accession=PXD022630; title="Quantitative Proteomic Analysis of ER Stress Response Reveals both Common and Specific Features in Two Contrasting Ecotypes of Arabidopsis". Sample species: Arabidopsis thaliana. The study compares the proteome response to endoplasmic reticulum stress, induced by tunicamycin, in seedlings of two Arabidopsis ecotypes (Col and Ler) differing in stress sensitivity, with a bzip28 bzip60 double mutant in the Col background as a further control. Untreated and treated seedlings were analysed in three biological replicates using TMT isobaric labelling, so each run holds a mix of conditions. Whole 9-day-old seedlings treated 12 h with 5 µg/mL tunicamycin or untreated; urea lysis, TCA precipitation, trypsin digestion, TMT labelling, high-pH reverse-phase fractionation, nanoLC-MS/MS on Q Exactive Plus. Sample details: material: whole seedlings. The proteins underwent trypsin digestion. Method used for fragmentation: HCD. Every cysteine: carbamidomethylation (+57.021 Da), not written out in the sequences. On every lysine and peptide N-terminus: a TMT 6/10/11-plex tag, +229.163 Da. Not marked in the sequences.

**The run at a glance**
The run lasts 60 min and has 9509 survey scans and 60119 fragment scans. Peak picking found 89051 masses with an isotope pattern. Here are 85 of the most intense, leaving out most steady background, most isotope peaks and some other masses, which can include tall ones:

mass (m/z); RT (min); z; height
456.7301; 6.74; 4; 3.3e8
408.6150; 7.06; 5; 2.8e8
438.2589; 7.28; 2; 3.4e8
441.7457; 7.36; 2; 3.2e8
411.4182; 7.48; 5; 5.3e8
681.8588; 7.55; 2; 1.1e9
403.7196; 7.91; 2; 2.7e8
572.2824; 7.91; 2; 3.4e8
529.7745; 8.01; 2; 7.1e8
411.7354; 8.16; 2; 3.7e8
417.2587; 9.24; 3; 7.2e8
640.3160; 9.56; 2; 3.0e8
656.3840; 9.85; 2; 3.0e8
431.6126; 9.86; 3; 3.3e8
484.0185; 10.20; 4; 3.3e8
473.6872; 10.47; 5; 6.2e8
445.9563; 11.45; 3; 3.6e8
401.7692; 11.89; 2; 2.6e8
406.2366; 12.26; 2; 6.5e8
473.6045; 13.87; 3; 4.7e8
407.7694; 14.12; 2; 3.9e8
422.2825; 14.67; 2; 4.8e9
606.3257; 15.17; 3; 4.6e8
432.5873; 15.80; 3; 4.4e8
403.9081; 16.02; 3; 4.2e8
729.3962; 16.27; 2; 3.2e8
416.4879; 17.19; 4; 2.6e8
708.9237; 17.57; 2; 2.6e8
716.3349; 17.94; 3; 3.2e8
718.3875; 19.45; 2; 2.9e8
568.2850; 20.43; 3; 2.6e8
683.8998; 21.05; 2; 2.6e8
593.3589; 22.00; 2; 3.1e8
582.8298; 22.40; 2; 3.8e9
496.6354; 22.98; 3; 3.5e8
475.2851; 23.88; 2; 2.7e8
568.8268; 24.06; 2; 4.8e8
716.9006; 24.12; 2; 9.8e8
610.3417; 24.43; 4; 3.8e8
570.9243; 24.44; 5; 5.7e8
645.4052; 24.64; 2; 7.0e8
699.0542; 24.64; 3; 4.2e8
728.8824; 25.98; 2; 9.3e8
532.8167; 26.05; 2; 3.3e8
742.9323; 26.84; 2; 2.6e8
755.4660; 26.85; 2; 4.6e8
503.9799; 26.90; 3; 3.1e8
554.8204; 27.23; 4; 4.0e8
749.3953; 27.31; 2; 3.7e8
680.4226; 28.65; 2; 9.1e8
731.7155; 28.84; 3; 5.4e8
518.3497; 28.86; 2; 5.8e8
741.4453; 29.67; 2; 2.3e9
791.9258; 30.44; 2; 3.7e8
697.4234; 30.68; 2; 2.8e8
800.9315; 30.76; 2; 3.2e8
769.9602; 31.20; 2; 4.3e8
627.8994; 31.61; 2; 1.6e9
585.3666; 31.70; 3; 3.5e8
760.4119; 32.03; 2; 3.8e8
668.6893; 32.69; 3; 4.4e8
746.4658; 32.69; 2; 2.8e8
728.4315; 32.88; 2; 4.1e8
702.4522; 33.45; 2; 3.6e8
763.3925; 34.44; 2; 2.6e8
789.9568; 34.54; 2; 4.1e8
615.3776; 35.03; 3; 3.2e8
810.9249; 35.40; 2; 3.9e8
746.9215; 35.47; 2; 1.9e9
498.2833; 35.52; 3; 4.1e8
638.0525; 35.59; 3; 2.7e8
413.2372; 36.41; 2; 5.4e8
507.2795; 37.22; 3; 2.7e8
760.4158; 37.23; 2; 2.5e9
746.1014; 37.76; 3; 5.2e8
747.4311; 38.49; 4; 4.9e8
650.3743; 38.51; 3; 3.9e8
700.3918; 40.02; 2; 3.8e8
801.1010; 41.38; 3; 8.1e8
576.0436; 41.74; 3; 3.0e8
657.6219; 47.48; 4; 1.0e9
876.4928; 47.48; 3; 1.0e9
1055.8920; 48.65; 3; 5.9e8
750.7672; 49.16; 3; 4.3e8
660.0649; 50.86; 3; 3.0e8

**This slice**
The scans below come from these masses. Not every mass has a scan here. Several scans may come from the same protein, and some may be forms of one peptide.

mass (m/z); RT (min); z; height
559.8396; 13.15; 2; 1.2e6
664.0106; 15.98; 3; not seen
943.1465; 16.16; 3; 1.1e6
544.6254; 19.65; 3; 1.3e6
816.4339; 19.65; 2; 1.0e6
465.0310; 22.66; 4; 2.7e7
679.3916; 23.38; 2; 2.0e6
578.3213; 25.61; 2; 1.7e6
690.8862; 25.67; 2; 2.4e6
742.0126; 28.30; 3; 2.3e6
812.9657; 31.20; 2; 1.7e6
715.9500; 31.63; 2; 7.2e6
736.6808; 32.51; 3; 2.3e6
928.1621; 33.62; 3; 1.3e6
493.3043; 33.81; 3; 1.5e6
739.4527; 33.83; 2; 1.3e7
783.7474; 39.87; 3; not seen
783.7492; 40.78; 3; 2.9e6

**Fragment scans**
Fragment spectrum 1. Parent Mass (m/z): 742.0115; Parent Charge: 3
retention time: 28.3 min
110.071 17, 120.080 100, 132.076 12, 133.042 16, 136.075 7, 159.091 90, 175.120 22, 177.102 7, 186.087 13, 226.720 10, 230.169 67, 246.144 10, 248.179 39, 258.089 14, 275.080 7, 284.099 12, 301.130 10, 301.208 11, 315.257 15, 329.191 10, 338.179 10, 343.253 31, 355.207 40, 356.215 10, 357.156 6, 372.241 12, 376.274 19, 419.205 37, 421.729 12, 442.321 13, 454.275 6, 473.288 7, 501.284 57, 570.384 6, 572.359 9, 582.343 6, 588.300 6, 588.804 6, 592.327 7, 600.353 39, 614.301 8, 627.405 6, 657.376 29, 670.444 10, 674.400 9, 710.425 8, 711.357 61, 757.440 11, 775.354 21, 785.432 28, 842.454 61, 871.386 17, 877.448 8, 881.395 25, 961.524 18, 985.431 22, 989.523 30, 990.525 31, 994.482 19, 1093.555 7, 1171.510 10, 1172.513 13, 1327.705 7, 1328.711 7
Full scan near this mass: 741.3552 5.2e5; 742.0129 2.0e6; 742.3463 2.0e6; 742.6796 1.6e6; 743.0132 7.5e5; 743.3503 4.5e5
Labelled peaks: 175.120 -> y1+ +R; 419.205 -> y3+ +PM[Oxidation]; 775.354 -> y6+ +PCV; 301.208 -> b1+ +A; 372.241 -> b2+ +A; 501.284 -> b3+ +E; 600.353 -> b4+ +V; 657.376 -> b5+ +G; 785.432 -> b6+ +Q; 842.454 -> b7+ +G; 989.523 -> b8+ +F; 355.207 -> y3-CH4SO+; 454.275 -> y4-CH4SO+; 614.301 -> y5-CH4SO+; 711.357 -> y6-CH4SO+; 871.386 -> y7-CH4SO+; 985.431 -> y8-CH4SO+; 1171.510 -> y9-CH4SO+; 582.343 -> b4-H2O+; 473.288 -> a3+; 572.359 -> a4+; 757.440 -> a6+; 961.524 -> a8+; 186.087 -> internal GQ; 258.089 -> internal CP; 275.080 -> internal NC; 301.130 -> internal WN; 357.156 -> internal PCV; 120.080 -> Imm-F; 133.042 -> Imm-C(cam); 159.091 -> Imm-W; 230.169 -> whole tag; 356.215 -> y3-CH4SO+ iso1; 990.525 -> b8+ iso1; 1172.513 -> y9-CH4SO+ iso1
Leading candidate: AAEVGQGFWNCPCVPM[Oxidation]R
Reliability: high, 99%
Alternatives: none close
Protein: Ferredoxin-thioredoxin reductase catalytic chain, chloroplastic (FTRC, Q9SJ89)

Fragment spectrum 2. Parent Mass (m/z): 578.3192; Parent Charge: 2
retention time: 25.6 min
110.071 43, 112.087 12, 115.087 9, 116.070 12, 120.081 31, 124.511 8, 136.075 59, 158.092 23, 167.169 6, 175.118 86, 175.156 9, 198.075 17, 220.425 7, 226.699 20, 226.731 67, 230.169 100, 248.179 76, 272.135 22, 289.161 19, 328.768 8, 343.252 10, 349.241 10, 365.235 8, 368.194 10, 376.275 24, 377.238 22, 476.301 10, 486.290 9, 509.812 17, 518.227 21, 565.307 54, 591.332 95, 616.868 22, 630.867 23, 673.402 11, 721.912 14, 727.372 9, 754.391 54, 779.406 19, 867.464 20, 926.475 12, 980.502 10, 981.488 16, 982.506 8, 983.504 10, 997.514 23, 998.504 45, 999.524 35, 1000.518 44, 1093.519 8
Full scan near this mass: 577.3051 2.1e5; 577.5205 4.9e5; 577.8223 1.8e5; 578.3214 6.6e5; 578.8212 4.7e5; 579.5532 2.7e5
Labelled peaks: 175.118 -> y1+ +R; 289.161 -> y2+ +N; 565.307 -> y4+ +YL; 779.406 -> y6+ +VD; 377.238 -> b1+ +F; 476.301 -> b2+ +V; 591.332 -> b3+ +D; 754.391 -> b4+ +Y; 867.464 -> b5+ +L; 158.092 -> y1-NH3+; 272.135 -> y2-NH3+; 349.241 -> a1+; 112.087 -> Imm-R-NH3; 120.081 -> Imm-F; 136.075 -> Imm-Y; 230.169 -> whole tag
Leading candidate: FVDYLNR
Reliability: high, 99%
Alternatives: none close
Protein: Protein KTI12 homolog (KTI12, Q9LMH0)

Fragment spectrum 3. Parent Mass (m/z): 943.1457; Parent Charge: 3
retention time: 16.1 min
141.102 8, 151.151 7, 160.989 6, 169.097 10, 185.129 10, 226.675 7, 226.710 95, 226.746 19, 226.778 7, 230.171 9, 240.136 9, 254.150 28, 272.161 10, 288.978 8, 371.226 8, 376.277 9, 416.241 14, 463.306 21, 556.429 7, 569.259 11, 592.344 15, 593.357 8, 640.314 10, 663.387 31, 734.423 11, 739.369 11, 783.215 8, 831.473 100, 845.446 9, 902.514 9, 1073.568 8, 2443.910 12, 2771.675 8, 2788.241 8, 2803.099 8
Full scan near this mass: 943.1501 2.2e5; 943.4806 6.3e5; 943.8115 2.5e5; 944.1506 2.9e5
Labelled peaks: none made
Leading candidate: not identified

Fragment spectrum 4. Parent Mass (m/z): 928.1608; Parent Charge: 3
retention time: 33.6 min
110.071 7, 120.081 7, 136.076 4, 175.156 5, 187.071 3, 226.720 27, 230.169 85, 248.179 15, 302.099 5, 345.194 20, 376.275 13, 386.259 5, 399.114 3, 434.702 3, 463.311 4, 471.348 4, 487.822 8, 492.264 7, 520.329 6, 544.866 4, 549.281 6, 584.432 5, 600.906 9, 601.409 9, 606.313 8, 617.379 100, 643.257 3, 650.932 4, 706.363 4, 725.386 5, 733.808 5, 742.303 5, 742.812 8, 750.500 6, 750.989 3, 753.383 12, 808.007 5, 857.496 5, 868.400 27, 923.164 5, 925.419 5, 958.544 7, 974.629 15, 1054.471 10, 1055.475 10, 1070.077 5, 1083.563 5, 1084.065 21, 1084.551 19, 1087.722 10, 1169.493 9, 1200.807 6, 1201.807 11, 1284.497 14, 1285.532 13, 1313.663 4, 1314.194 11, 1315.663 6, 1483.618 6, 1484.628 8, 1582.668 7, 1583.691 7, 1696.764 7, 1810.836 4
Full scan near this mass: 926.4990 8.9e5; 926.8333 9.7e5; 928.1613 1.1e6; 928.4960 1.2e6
Labelled peaks: 376.275 -> y1+ +K; 463.311 -> y2+ +S; 520.329 -> y3+ +G; 617.379 -> y4+ +P; 974.629 -> y5+ +K; 487.822 -> y5++; 1087.722 -> y6+ +L; 1200.807 -> y7+ +L; 600.906 -> y7++; 345.194 -> b1+ +D; 492.264 -> b2+ +F; 549.281 -> b3+ +G; 606.313 -> b4+ +G; 753.383 -> b5+ +F; 868.400 -> b6+ +D; 925.419 -> b7+ +G; 1054.471 -> b8+ +E; 1169.493 -> b9+ +D; 1284.497 -> b10+ +D; 1483.618 -> b12+ +QA; 1582.668 -> b13+ +V; 1083.563 -> b16++ +LLK; 725.386 -> a5+; 187.071 -> internal GE; 302.099 -> internal DGE; 471.348 -> internal LK; 584.432 -> internal LLK; 120.081 -> Imm-F; 230.169 -> whole tag; 601.409 -> y7++ iso1; 1055.475 -> b8+ iso1; 1484.628 -> b12+ iso1; 1583.691 -> b13+ iso1
Leading candidate: DFGGFDGEDDQAVLLKPGSK
Reliability: high, 99%
Alternatives: none close
Protein: Trafficking protein particle complex II-specific subunit 130 homolog (TRS130, F4K0C4)

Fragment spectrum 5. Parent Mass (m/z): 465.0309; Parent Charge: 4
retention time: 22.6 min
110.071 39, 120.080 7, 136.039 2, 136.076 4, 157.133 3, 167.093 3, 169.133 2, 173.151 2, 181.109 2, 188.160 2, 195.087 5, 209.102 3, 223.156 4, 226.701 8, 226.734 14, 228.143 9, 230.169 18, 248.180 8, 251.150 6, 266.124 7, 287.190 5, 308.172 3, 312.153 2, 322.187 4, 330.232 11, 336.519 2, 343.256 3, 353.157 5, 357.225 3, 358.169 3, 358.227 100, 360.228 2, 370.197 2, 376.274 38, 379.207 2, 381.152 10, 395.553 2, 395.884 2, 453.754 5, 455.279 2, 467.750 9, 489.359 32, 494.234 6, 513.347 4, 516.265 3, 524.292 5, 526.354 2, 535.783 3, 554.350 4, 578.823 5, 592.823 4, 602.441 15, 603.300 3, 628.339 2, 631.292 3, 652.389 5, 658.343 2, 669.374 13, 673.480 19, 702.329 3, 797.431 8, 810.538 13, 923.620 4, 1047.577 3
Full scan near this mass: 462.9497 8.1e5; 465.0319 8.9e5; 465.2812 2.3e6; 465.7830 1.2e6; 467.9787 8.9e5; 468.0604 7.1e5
Labelled peaks: 376.274 -> y1+ +K; 489.359 -> y2+ +L; 602.441 -> y3+ +L; 673.480 -> y4+ +A; 810.538 -> y5+ +H; 923.620 -> y6+ +L; 652.389 -> y10++; 287.190 -> b1+ +G; 358.227 -> b2+ +A; 455.279 -> b3+ +P; 554.350 -> b4+ +V; 669.374 -> b5+ +D; 797.431 -> b7+ +AG; 467.750 -> b8++ +H; 1047.577 -> b9+ +L; 524.292 -> b9++; 592.823 -> b10++ +H; 395.553 -> b10+++; 628.339 -> b11++ +A; 330.232 -> a2+; 526.354 -> a4+; 167.093 -> internal GH-CO; 181.109 -> internal HA-CO; 195.087 -> internal GH; 209.102 -> internal HA; 223.156 -> internal HL-CO; 251.150 -> internal HL; 266.124 -> internal AGH; 308.172 -> internal GHL; 312.153 -> internal PVD; 322.187 -> internal LHA; 379.207 -> internal AGHL; 381.152 -> internal DAGH; 110.071 -> Imm-H; 230.169 -> whole tag; 395.884 -> b10+++ iso1
Leading candidate: GAPVDAGHLHALLK
Reliability: high, 99%
Alternatives: none close
Protein: Phenylalanine--tRNA ligase alpha subunit, cytoplasmic (At4g39280, Q9T034)

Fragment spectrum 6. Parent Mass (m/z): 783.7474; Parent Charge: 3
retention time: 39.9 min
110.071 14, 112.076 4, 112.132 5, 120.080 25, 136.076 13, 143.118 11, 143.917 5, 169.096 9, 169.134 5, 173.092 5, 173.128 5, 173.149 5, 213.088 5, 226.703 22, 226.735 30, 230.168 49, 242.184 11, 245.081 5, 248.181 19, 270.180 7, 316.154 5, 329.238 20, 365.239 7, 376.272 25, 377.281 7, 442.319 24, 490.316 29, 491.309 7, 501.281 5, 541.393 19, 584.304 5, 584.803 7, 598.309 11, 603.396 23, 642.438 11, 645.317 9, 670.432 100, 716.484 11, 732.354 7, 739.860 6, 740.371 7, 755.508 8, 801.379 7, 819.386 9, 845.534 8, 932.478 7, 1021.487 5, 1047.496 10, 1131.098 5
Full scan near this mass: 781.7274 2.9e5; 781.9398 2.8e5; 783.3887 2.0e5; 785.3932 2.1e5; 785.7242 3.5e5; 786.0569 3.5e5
Labelled peaks: 376.272 -> y1+ +K; 490.316 -> y2+ +N; 603.396 -> y3+ +L; 716.484 -> y4+ +L; 845.534 -> y5+ +E; 645.317 -> b4+; 732.354 -> b5+ +S; 819.386 -> b6+ +S; 932.478 -> b7+ +L; 1047.496 -> b8+ +D; 801.379 -> b6-H2O+; 316.154 -> internal SLD; 230.168 -> whole tag; 377.281 -> y1+ iso1
Leading candidate: GN[Deamidated]GWSSLDETNLELLNK
Reliability: fairly high, 95%
Alternatives: none close
Protein: Mevalonate kinase (At5g27450, P46086)

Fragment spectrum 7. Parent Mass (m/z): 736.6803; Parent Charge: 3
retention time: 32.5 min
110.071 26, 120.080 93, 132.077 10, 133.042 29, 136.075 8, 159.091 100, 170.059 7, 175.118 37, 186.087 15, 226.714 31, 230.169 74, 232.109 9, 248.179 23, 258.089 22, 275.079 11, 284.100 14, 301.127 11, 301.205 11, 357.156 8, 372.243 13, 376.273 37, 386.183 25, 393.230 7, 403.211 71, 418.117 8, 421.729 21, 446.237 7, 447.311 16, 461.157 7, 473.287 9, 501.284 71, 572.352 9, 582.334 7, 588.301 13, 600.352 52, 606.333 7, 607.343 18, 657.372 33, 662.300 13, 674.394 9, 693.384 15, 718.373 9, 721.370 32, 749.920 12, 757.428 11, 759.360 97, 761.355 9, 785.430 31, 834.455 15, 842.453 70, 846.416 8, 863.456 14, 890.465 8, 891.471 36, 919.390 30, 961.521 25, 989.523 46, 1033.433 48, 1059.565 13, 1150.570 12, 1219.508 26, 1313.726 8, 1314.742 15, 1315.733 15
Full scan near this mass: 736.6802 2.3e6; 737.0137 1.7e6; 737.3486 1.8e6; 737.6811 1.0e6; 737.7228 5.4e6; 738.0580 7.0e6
Compared with scan 1, this peptide measures about 15.99 Da lighter. Recurring here: that scan's b2+, b3+, b4+, b5+, b6+, b7+, b8+ and y1+. Moved by the same mass: that scan's y3+ to 403.211, y6+ to 759.360.
Labelled peaks: 175.118 -> y1+ +R; 403.211 -> y3+ +PM; 759.360 -> y6+ +PCV; 919.390 -> y7+ +C; 1033.433 -> y8+ +N; 1219.508 -> y9+ +W; 301.205 -> b1+ +A; 372.243 -> b2+ +A; 501.284 -> b3+ +E; 600.352 -> b4+ +V; 657.372 -> b5+ +G; 785.430 -> b6+ +Q; 842.453 -> b7+ +G; 989.523 -> b8+ +F; 386.183 -> y3-NH3+; 473.287 -> a3+; 572.352 -> a4+; 757.428 -> a6+; 961.521 -> a8+; 186.087 -> internal GQ; 258.089 -> internal CP; 275.079 -> internal NC; 301.127 -> internal WN; 357.156 -> internal PCV; 418.117 -> internal CPC; 461.157 -> internal WNC; 120.080 -> Imm-F; 133.042 -> Imm-C(cam); 159.091 -> Imm-W; 230.169 -> whole tag
Leading candidate: AAEVGQGFWNCPCVPMR
Reliability: high, 99%
Alternatives: none close
Protein: Ferredoxin-thioredoxin reductase catalytic chain, chloroplastic (FTRC, Q9SJ89)

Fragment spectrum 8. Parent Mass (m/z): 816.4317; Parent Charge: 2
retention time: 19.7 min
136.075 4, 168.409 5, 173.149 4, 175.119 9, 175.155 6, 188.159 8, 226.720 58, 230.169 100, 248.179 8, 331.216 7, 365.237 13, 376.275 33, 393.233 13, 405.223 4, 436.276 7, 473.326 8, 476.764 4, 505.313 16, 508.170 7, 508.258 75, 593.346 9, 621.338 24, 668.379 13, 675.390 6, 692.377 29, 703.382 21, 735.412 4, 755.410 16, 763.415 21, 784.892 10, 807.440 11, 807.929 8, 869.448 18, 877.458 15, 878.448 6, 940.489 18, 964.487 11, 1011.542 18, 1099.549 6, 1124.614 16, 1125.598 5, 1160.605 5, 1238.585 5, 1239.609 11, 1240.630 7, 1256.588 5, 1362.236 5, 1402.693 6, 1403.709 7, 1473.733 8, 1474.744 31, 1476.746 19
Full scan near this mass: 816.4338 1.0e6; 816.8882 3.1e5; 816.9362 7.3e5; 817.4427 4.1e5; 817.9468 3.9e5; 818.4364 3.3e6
Labelled peaks: 376.275 -> y1+ +K; 505.313 -> y2+ +E; 668.379 -> y3+ +Y; 755.410 -> y4+ +S; 869.448 -> y5+ +N; 940.489 -> y6+ +A; 1011.542 -> y7+ +A; 1124.614 -> y8+ +L; 393.233 -> b1+ +Y; 508.258 -> b2+ +D; 621.338 -> b3+ +L; 692.377 -> b4+ +A; 763.415 -> b5+ +A; 877.458 -> b6+ +N; 964.487 -> b7+ +S; 1256.588 -> b9+ +YE; 1238.585 -> b9-H2O+; 365.237 -> a1+; 593.346 -> a3+; 735.412 -> a5+; 807.440 -> p-H2O++; 807.929 -> p-NH3++; 136.075 -> Imm-Y; 230.169 -> whole tag; 878.448 -> b6+ iso1; 1125.598 -> y8+ iso1
Leading candidate: YDLAANSYEK
Reliability: high, 99%
Alternatives: none close
Protein: Trafficking protein particle complex II-specific subunit 130 homolog (TRS130, F4K0C4)

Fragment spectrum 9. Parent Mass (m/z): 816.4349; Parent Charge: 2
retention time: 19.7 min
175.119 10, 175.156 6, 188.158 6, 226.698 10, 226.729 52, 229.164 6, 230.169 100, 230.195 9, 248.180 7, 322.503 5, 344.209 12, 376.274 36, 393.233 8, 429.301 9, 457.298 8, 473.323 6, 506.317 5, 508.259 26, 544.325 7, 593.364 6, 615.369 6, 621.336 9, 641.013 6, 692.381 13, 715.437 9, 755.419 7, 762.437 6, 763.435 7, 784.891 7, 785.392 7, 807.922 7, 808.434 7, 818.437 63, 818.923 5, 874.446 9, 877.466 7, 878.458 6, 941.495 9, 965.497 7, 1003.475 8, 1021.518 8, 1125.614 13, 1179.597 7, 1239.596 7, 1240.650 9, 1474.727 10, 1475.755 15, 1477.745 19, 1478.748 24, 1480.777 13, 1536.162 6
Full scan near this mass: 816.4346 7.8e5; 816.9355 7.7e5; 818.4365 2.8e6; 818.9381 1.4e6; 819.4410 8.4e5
The same precursor as scan 8 and at about the same time. Recurring here: scan 8's b1+, b2+, b3+, b4+, b6+, y1+ and y4+.
Labelled peaks: 376.274 -> y1+ +K; 755.419 -> y4+ +SYE; 1239.596 -> y9+; 393.233 -> b1+ +Y; 508.259 -> b2+ +D; 621.336 -> b3+ +L; 692.381 -> b4+ +A; 763.435 -> b5+ +A; 877.466 -> b6+ +N; 593.364 -> a3+; 807.922 -> p-NH3++; 230.169 -> whole tag; 808.434 -> p-NH3++ iso1; 878.458 -> b6+ iso1
Leading candidate: YDLAANSYEK
Reliability: high, 99%
Alternatives: none close
Protein: Trafficking protein particle complex II-specific subunit 130 homolog (TRS130, F4K0C4)

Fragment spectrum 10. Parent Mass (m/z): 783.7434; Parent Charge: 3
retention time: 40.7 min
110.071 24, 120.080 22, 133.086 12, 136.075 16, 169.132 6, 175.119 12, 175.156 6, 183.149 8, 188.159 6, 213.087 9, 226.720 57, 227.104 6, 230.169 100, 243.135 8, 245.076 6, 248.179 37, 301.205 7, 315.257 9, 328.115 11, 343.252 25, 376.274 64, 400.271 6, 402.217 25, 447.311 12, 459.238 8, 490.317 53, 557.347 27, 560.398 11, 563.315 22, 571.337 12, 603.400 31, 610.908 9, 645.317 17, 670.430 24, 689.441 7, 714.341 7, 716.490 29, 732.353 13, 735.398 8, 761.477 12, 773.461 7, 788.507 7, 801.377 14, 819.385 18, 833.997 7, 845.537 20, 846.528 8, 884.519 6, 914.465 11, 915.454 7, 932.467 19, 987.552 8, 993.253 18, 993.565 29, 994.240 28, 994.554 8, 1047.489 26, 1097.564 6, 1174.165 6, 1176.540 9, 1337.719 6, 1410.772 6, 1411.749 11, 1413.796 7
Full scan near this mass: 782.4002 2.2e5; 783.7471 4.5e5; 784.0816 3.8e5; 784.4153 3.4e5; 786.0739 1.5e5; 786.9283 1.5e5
The same precursor as scan 6. Shared peaks include that scan's b6+, b7+, b8+, y1+, y2+, y3+, y4+ and y5+.
Labelled peaks: 376.274 -> y1+ +K; 490.317 -> y2+ +N; 603.400 -> y3+ +L; 716.490 -> y4+ +L; 845.537 -> y5+ +E; 402.217 -> b2+ +GN[Deamidated]; 459.238 -> b3+ +G; 645.317 -> b4+ +W; 732.353 -> b5+ +S; 819.385 -> b6+ +S; 932.467 -> b7+ +L; 1047.489 -> b8+ +D; 1176.540 -> b9+ +E; 714.341 -> b5-H2O+; 801.377 -> b6-H2O+; 914.465 -> b7-H2O+; 230.169 -> whole tag; 846.528 -> y5+ iso1; 915.454 -> b7-H2O+ iso1
Leading candidate: GN[Deamidated]GWSSLDETNLELLNK
Reliability: high, 98%
Alternatives: none close
Protein: Mevalonate kinase (At5g27450, P46086)

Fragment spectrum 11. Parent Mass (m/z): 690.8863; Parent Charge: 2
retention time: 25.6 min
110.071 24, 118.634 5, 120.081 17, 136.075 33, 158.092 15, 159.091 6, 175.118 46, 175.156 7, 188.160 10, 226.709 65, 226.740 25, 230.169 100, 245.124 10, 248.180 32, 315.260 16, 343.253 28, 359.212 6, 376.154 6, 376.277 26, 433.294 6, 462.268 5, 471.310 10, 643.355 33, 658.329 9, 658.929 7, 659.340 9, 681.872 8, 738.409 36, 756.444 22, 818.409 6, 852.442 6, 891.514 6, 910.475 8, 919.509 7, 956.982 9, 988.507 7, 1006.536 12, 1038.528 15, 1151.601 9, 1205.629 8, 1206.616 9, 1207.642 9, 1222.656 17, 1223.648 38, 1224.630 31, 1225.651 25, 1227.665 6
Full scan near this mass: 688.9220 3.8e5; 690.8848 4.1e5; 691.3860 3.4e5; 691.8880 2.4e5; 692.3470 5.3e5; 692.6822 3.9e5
Labelled peaks: 175.118 -> y1+ +R; 462.268 -> y4+ +SLS; 738.409 -> y6+ +LY; 910.475 -> y8+ +GD; 1038.528 -> y9+ +Q; 343.253 -> b1+ +L; 471.310 -> b2+ +Q; 643.355 -> b4+ +GD; 756.444 -> b5+ +L; 919.509 -> b6+ +Y; 1006.536 -> b7+ +S; 158.092 -> y1-NH3+; 245.124 -> y2-NH3+; 988.507 -> b7-H2O+; 315.260 -> a1+; 891.514 -> a6+; 681.872 -> p-H2O++; 136.075 -> Imm-Y; 230.169 -> whole tag
Leading candidate: LQGDLYSLSR
Reliability: high, 99%
Alternatives: none close
Protein: Trafficking protein particle complex II-specific subunit 130 homolog (TRS130, F4K0C4)

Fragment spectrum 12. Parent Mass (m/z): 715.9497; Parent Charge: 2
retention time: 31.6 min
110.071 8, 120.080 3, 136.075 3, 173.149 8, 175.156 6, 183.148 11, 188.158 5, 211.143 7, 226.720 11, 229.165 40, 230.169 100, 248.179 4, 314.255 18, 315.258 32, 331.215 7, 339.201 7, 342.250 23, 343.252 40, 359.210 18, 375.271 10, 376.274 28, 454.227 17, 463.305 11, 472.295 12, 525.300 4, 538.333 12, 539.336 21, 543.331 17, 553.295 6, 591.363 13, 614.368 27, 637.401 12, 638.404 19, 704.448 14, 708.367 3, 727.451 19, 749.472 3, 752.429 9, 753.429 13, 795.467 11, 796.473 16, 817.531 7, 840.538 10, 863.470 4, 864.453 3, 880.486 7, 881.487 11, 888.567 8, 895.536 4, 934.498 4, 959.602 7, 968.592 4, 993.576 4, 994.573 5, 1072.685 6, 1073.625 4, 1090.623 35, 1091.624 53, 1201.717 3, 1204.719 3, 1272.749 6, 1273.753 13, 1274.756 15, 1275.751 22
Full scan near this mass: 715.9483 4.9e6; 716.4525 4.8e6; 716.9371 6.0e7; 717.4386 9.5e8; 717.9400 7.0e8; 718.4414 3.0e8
Labelled peaks: 376.274 -> y1+ +K; 463.305 -> y2+ +S; 591.363 -> y3+ +Q; 704.448 -> y4+ +I; 817.531 -> y5+ +I; 888.567 -> y6+ +A; 959.602 -> y7+ +A; 1072.685 -> y8+ +L; 359.210 -> b1+ +E; 472.295 -> b2+ +L; 543.331 -> b3+ +A; 614.368 -> b4+ +A; 727.451 -> b5+ +I; 840.538 -> b6+ +I; 968.592 -> b7+ +Q; 331.215 -> a1+; 230.169 -> whole tag
Leading candidate: ELAAIIQSK
Reliability: high, 99%
Alternatives: none close
Protein: Mevalonate kinase (At5g27450, P46086)

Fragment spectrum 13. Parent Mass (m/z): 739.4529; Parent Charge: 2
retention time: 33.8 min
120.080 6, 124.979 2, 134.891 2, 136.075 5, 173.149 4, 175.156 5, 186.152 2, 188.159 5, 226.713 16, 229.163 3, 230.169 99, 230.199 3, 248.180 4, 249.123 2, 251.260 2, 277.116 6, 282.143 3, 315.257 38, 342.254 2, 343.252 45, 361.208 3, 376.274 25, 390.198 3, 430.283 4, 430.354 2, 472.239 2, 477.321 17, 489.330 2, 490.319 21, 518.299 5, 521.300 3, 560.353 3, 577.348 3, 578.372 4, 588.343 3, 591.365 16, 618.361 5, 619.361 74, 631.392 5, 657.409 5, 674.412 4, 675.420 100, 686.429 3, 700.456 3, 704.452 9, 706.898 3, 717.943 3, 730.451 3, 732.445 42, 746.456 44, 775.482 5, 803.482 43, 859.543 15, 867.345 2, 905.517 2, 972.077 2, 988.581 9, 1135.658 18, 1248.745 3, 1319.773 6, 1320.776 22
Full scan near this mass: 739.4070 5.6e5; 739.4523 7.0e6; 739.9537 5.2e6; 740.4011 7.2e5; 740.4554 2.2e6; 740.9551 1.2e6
Labelled peaks: 376.274 -> y1+ +K; 477.321 -> y2+ +T; 578.372 -> y3+ +T; 675.420 -> y4+ +P; 746.456 -> y5+ +A; 859.543 -> y6+ +I; 988.581 -> y7+ +E; 1135.658 -> y8+ +F; 343.252 -> b1+ +I; 490.319 -> b2+ +F; 619.361 -> b3+ +E; 732.445 -> b4+ +I; 803.482 -> b5+ +A; 560.353 -> y3-H2O+; 657.409 -> y4-H2O+; 315.257 -> a1+; 591.365 -> a3+; 704.452 -> a4+; 775.482 -> a5+; 730.451 -> p-H2O++; 249.123 -> internal FE-CO; 277.116 -> internal FE; 390.198 -> internal FEI; 120.080 -> Imm-F; 230.169 -> whole tag
Leading candidate: IFEIAPTTK
Reliability: high, 99%
Alternatives: none close
Protein: Anaerobic nitrite reductase AHB1 (AHB1, O24520)

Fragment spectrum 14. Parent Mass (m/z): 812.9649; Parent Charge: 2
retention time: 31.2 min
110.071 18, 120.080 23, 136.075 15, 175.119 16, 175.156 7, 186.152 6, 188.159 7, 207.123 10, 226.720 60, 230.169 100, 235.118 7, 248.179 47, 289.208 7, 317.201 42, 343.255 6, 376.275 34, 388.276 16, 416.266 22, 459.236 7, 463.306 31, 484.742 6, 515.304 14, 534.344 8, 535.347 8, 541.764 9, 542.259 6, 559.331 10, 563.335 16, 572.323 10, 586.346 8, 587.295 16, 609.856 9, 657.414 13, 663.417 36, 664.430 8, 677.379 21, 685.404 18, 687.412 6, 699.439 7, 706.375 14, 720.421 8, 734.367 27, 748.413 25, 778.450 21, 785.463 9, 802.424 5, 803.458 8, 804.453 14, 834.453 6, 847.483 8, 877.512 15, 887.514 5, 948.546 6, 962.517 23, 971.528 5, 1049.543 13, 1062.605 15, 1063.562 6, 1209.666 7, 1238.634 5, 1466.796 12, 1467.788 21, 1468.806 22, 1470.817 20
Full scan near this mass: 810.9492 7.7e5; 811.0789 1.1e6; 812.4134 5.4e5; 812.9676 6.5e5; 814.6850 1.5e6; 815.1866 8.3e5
Labelled peaks: 376.275 -> y1+ +K; 463.306 -> y2+ +S; 663.417 -> y4+ +SI; 778.450 -> y5+ +D; 877.512 -> y6+ +V; 948.546 -> y7+ +A; 1062.605 -> y8+ +N; 1209.666 -> y9+ +F; 317.201 -> b1+ +S; 416.266 -> b2+ +V; 563.335 -> b3+ +F; 677.379 -> b4+ +N; 748.413 -> b5+ +A; 847.483 -> b6+ +V; 962.517 -> b7+ +D; 1049.543 -> b8+ +S; 289.208 -> a1+; 388.276 -> a2+; 535.347 -> a3+; 720.421 -> a5+; 804.453 -> p-NH3++; 120.080 -> Imm-F; 230.169 -> whole tag; 664.430 -> y4+ iso1
Leading candidate: SVFNAVDSISK
Reliability: high, 99%
Alternatives: none close
Protein: Mevalonate kinase (At5g27450, P46086)

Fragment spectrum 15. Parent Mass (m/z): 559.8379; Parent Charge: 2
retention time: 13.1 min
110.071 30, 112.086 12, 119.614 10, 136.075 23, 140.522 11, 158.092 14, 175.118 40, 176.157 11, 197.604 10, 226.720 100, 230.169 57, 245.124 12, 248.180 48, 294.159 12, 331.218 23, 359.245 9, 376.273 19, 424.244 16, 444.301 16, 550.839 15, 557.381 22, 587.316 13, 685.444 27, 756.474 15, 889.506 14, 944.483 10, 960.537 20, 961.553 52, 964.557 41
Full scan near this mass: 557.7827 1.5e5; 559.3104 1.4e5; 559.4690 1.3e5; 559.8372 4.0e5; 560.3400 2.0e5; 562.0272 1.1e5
Labelled peaks: 175.118 -> y1+ +R; 331.218 -> b1+ +T; 444.301 -> b2+ +I; 557.381 -> b3+ +L; 685.444 -> b4+ +Q; 756.474 -> b5+ +A; 158.092 -> y1-NH3+; 245.124 -> y2-NH3+; 550.839 -> p-H2O++; 112.086 -> Imm-R-NH3; 230.169 -> whole tag
Leading candidate: TILQATSR
Reliability: fairly high, 95%
Alternatives: none close
Protein: Trafficking protein particle complex II-specific subunit 130 homolog (TRS130, F4K0C4)

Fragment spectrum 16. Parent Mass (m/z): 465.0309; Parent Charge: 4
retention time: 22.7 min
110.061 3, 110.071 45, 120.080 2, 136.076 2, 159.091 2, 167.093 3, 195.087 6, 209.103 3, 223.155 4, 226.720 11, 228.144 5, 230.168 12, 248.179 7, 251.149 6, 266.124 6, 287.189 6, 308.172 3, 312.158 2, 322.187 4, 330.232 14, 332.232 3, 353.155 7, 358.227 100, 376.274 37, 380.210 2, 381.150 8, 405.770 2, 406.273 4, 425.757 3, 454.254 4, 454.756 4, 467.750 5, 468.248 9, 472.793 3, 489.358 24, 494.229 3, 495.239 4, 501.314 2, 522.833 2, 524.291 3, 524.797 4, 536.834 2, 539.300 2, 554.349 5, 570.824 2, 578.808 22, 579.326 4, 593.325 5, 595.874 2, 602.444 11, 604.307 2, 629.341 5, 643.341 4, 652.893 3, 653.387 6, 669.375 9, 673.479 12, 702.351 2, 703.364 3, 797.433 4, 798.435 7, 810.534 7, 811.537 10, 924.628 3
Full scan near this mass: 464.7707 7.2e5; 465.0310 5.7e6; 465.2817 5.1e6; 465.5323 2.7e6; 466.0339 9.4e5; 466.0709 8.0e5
Same precursor as scan 5 and at about the same time. Shared peaks include that scan's b7+, b8++, b9++, y1+, y2+, y3+, y4+ and y5+.
Labelled peaks: 376.274 -> y1+ +K; 489.358 -> y2+ +L; 602.444 -> y3+ +L; 673.479 -> y4+ +A; 810.534 -> y5+ +H; 405.770 -> y5++; 287.189 -> b1+ +G; 358.227 -> b2+ +A; 554.349 -> b4+ +PV; 669.375 -> b5+ +D; 797.433 -> b7+ +AG; 467.750 -> b8++ +H; 524.291 -> b9++ +L; 330.232 -> a2+; 167.093 -> internal GH-CO; 195.087 -> internal GH; 209.103 -> internal HA; 223.155 -> internal HL-CO; 251.149 -> internal HL; 266.124 -> internal AGH; 308.172 -> internal GHL; 312.158 -> internal PVD; 322.187 -> internal LHA; 381.150 -> internal DAGH; 110.071 -> Imm-H; 230.168 -> whole tag
Leading candidate: GAPVDAGHLHALLK
Reliability: high, 99%
Alternatives: none close
Protein: Phenylalanine--tRNA ligase alpha subunit, cytoplasmic (At4g39280, Q9T034)

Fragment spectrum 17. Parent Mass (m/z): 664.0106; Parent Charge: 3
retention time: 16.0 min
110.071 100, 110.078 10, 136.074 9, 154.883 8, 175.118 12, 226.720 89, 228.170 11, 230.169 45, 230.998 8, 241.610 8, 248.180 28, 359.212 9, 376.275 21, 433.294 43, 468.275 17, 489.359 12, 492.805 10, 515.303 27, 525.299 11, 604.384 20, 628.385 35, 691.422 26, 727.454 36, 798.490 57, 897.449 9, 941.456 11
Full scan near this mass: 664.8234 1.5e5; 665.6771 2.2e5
Labelled peaks: none made
Leading candidate: no peptide assigned

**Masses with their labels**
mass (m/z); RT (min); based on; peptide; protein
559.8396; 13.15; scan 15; TILQATSR; TRS130
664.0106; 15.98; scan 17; unlabelled; -
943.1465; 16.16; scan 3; unlabelled; -
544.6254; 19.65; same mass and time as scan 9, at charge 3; YDLAANSYEK; TRS130
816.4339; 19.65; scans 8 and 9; YDLAANSYEK; TRS130
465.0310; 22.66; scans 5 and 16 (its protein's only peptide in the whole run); GAPVDAGHLHALLK; At4g39280 (rests on one peptide)
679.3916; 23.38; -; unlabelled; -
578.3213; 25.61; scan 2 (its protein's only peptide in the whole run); FVDYLNR; KTI12 (rests on one peptide)
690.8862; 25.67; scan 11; LQGDLYSLSR; TRS130
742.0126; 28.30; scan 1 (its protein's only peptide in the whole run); AAEVGQGFWNCPCVPM[Oxidation]R; FTRC (rests on one peptide)
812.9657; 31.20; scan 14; SVFNAVDSISK; At5g27450
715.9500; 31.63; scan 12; ELAAIIQSK; At5g27450
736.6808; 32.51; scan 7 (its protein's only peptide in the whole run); AAEVGQGFWNCPCVPMR; FTRC (rests on one peptide)
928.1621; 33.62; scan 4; DFGGFDGEDDQAVLLKPGSK; TRS130
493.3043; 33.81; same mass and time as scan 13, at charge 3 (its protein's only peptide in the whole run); IFEIAPTTK; AHB1 (rests on one peptide)
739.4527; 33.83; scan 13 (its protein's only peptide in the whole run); IFEIAPTTK; AHB1 (rests on one peptide)
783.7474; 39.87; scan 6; GN[Deamidated]GWSSLDETNLELLNK; At5g27450
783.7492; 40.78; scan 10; GN[Deamidated]GWSSLDETNLELLNK; At5g27450

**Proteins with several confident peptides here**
- Scans 4, 8, 9, 11 and 15: 4 peptides of Trafficking protein particle complex II-specific subunit 130 homolog (TRS130, F4K0C4). These scans cover residues 259-278, 377-386, 440-447 and 605-614 of its 1259 residues.
- Scans 6, 10, 12 and 14: 3 peptides of Mevalonate kinase (At5g27450, P46086). These scans cover residues 171-187 and 263-282 of its 378 residues.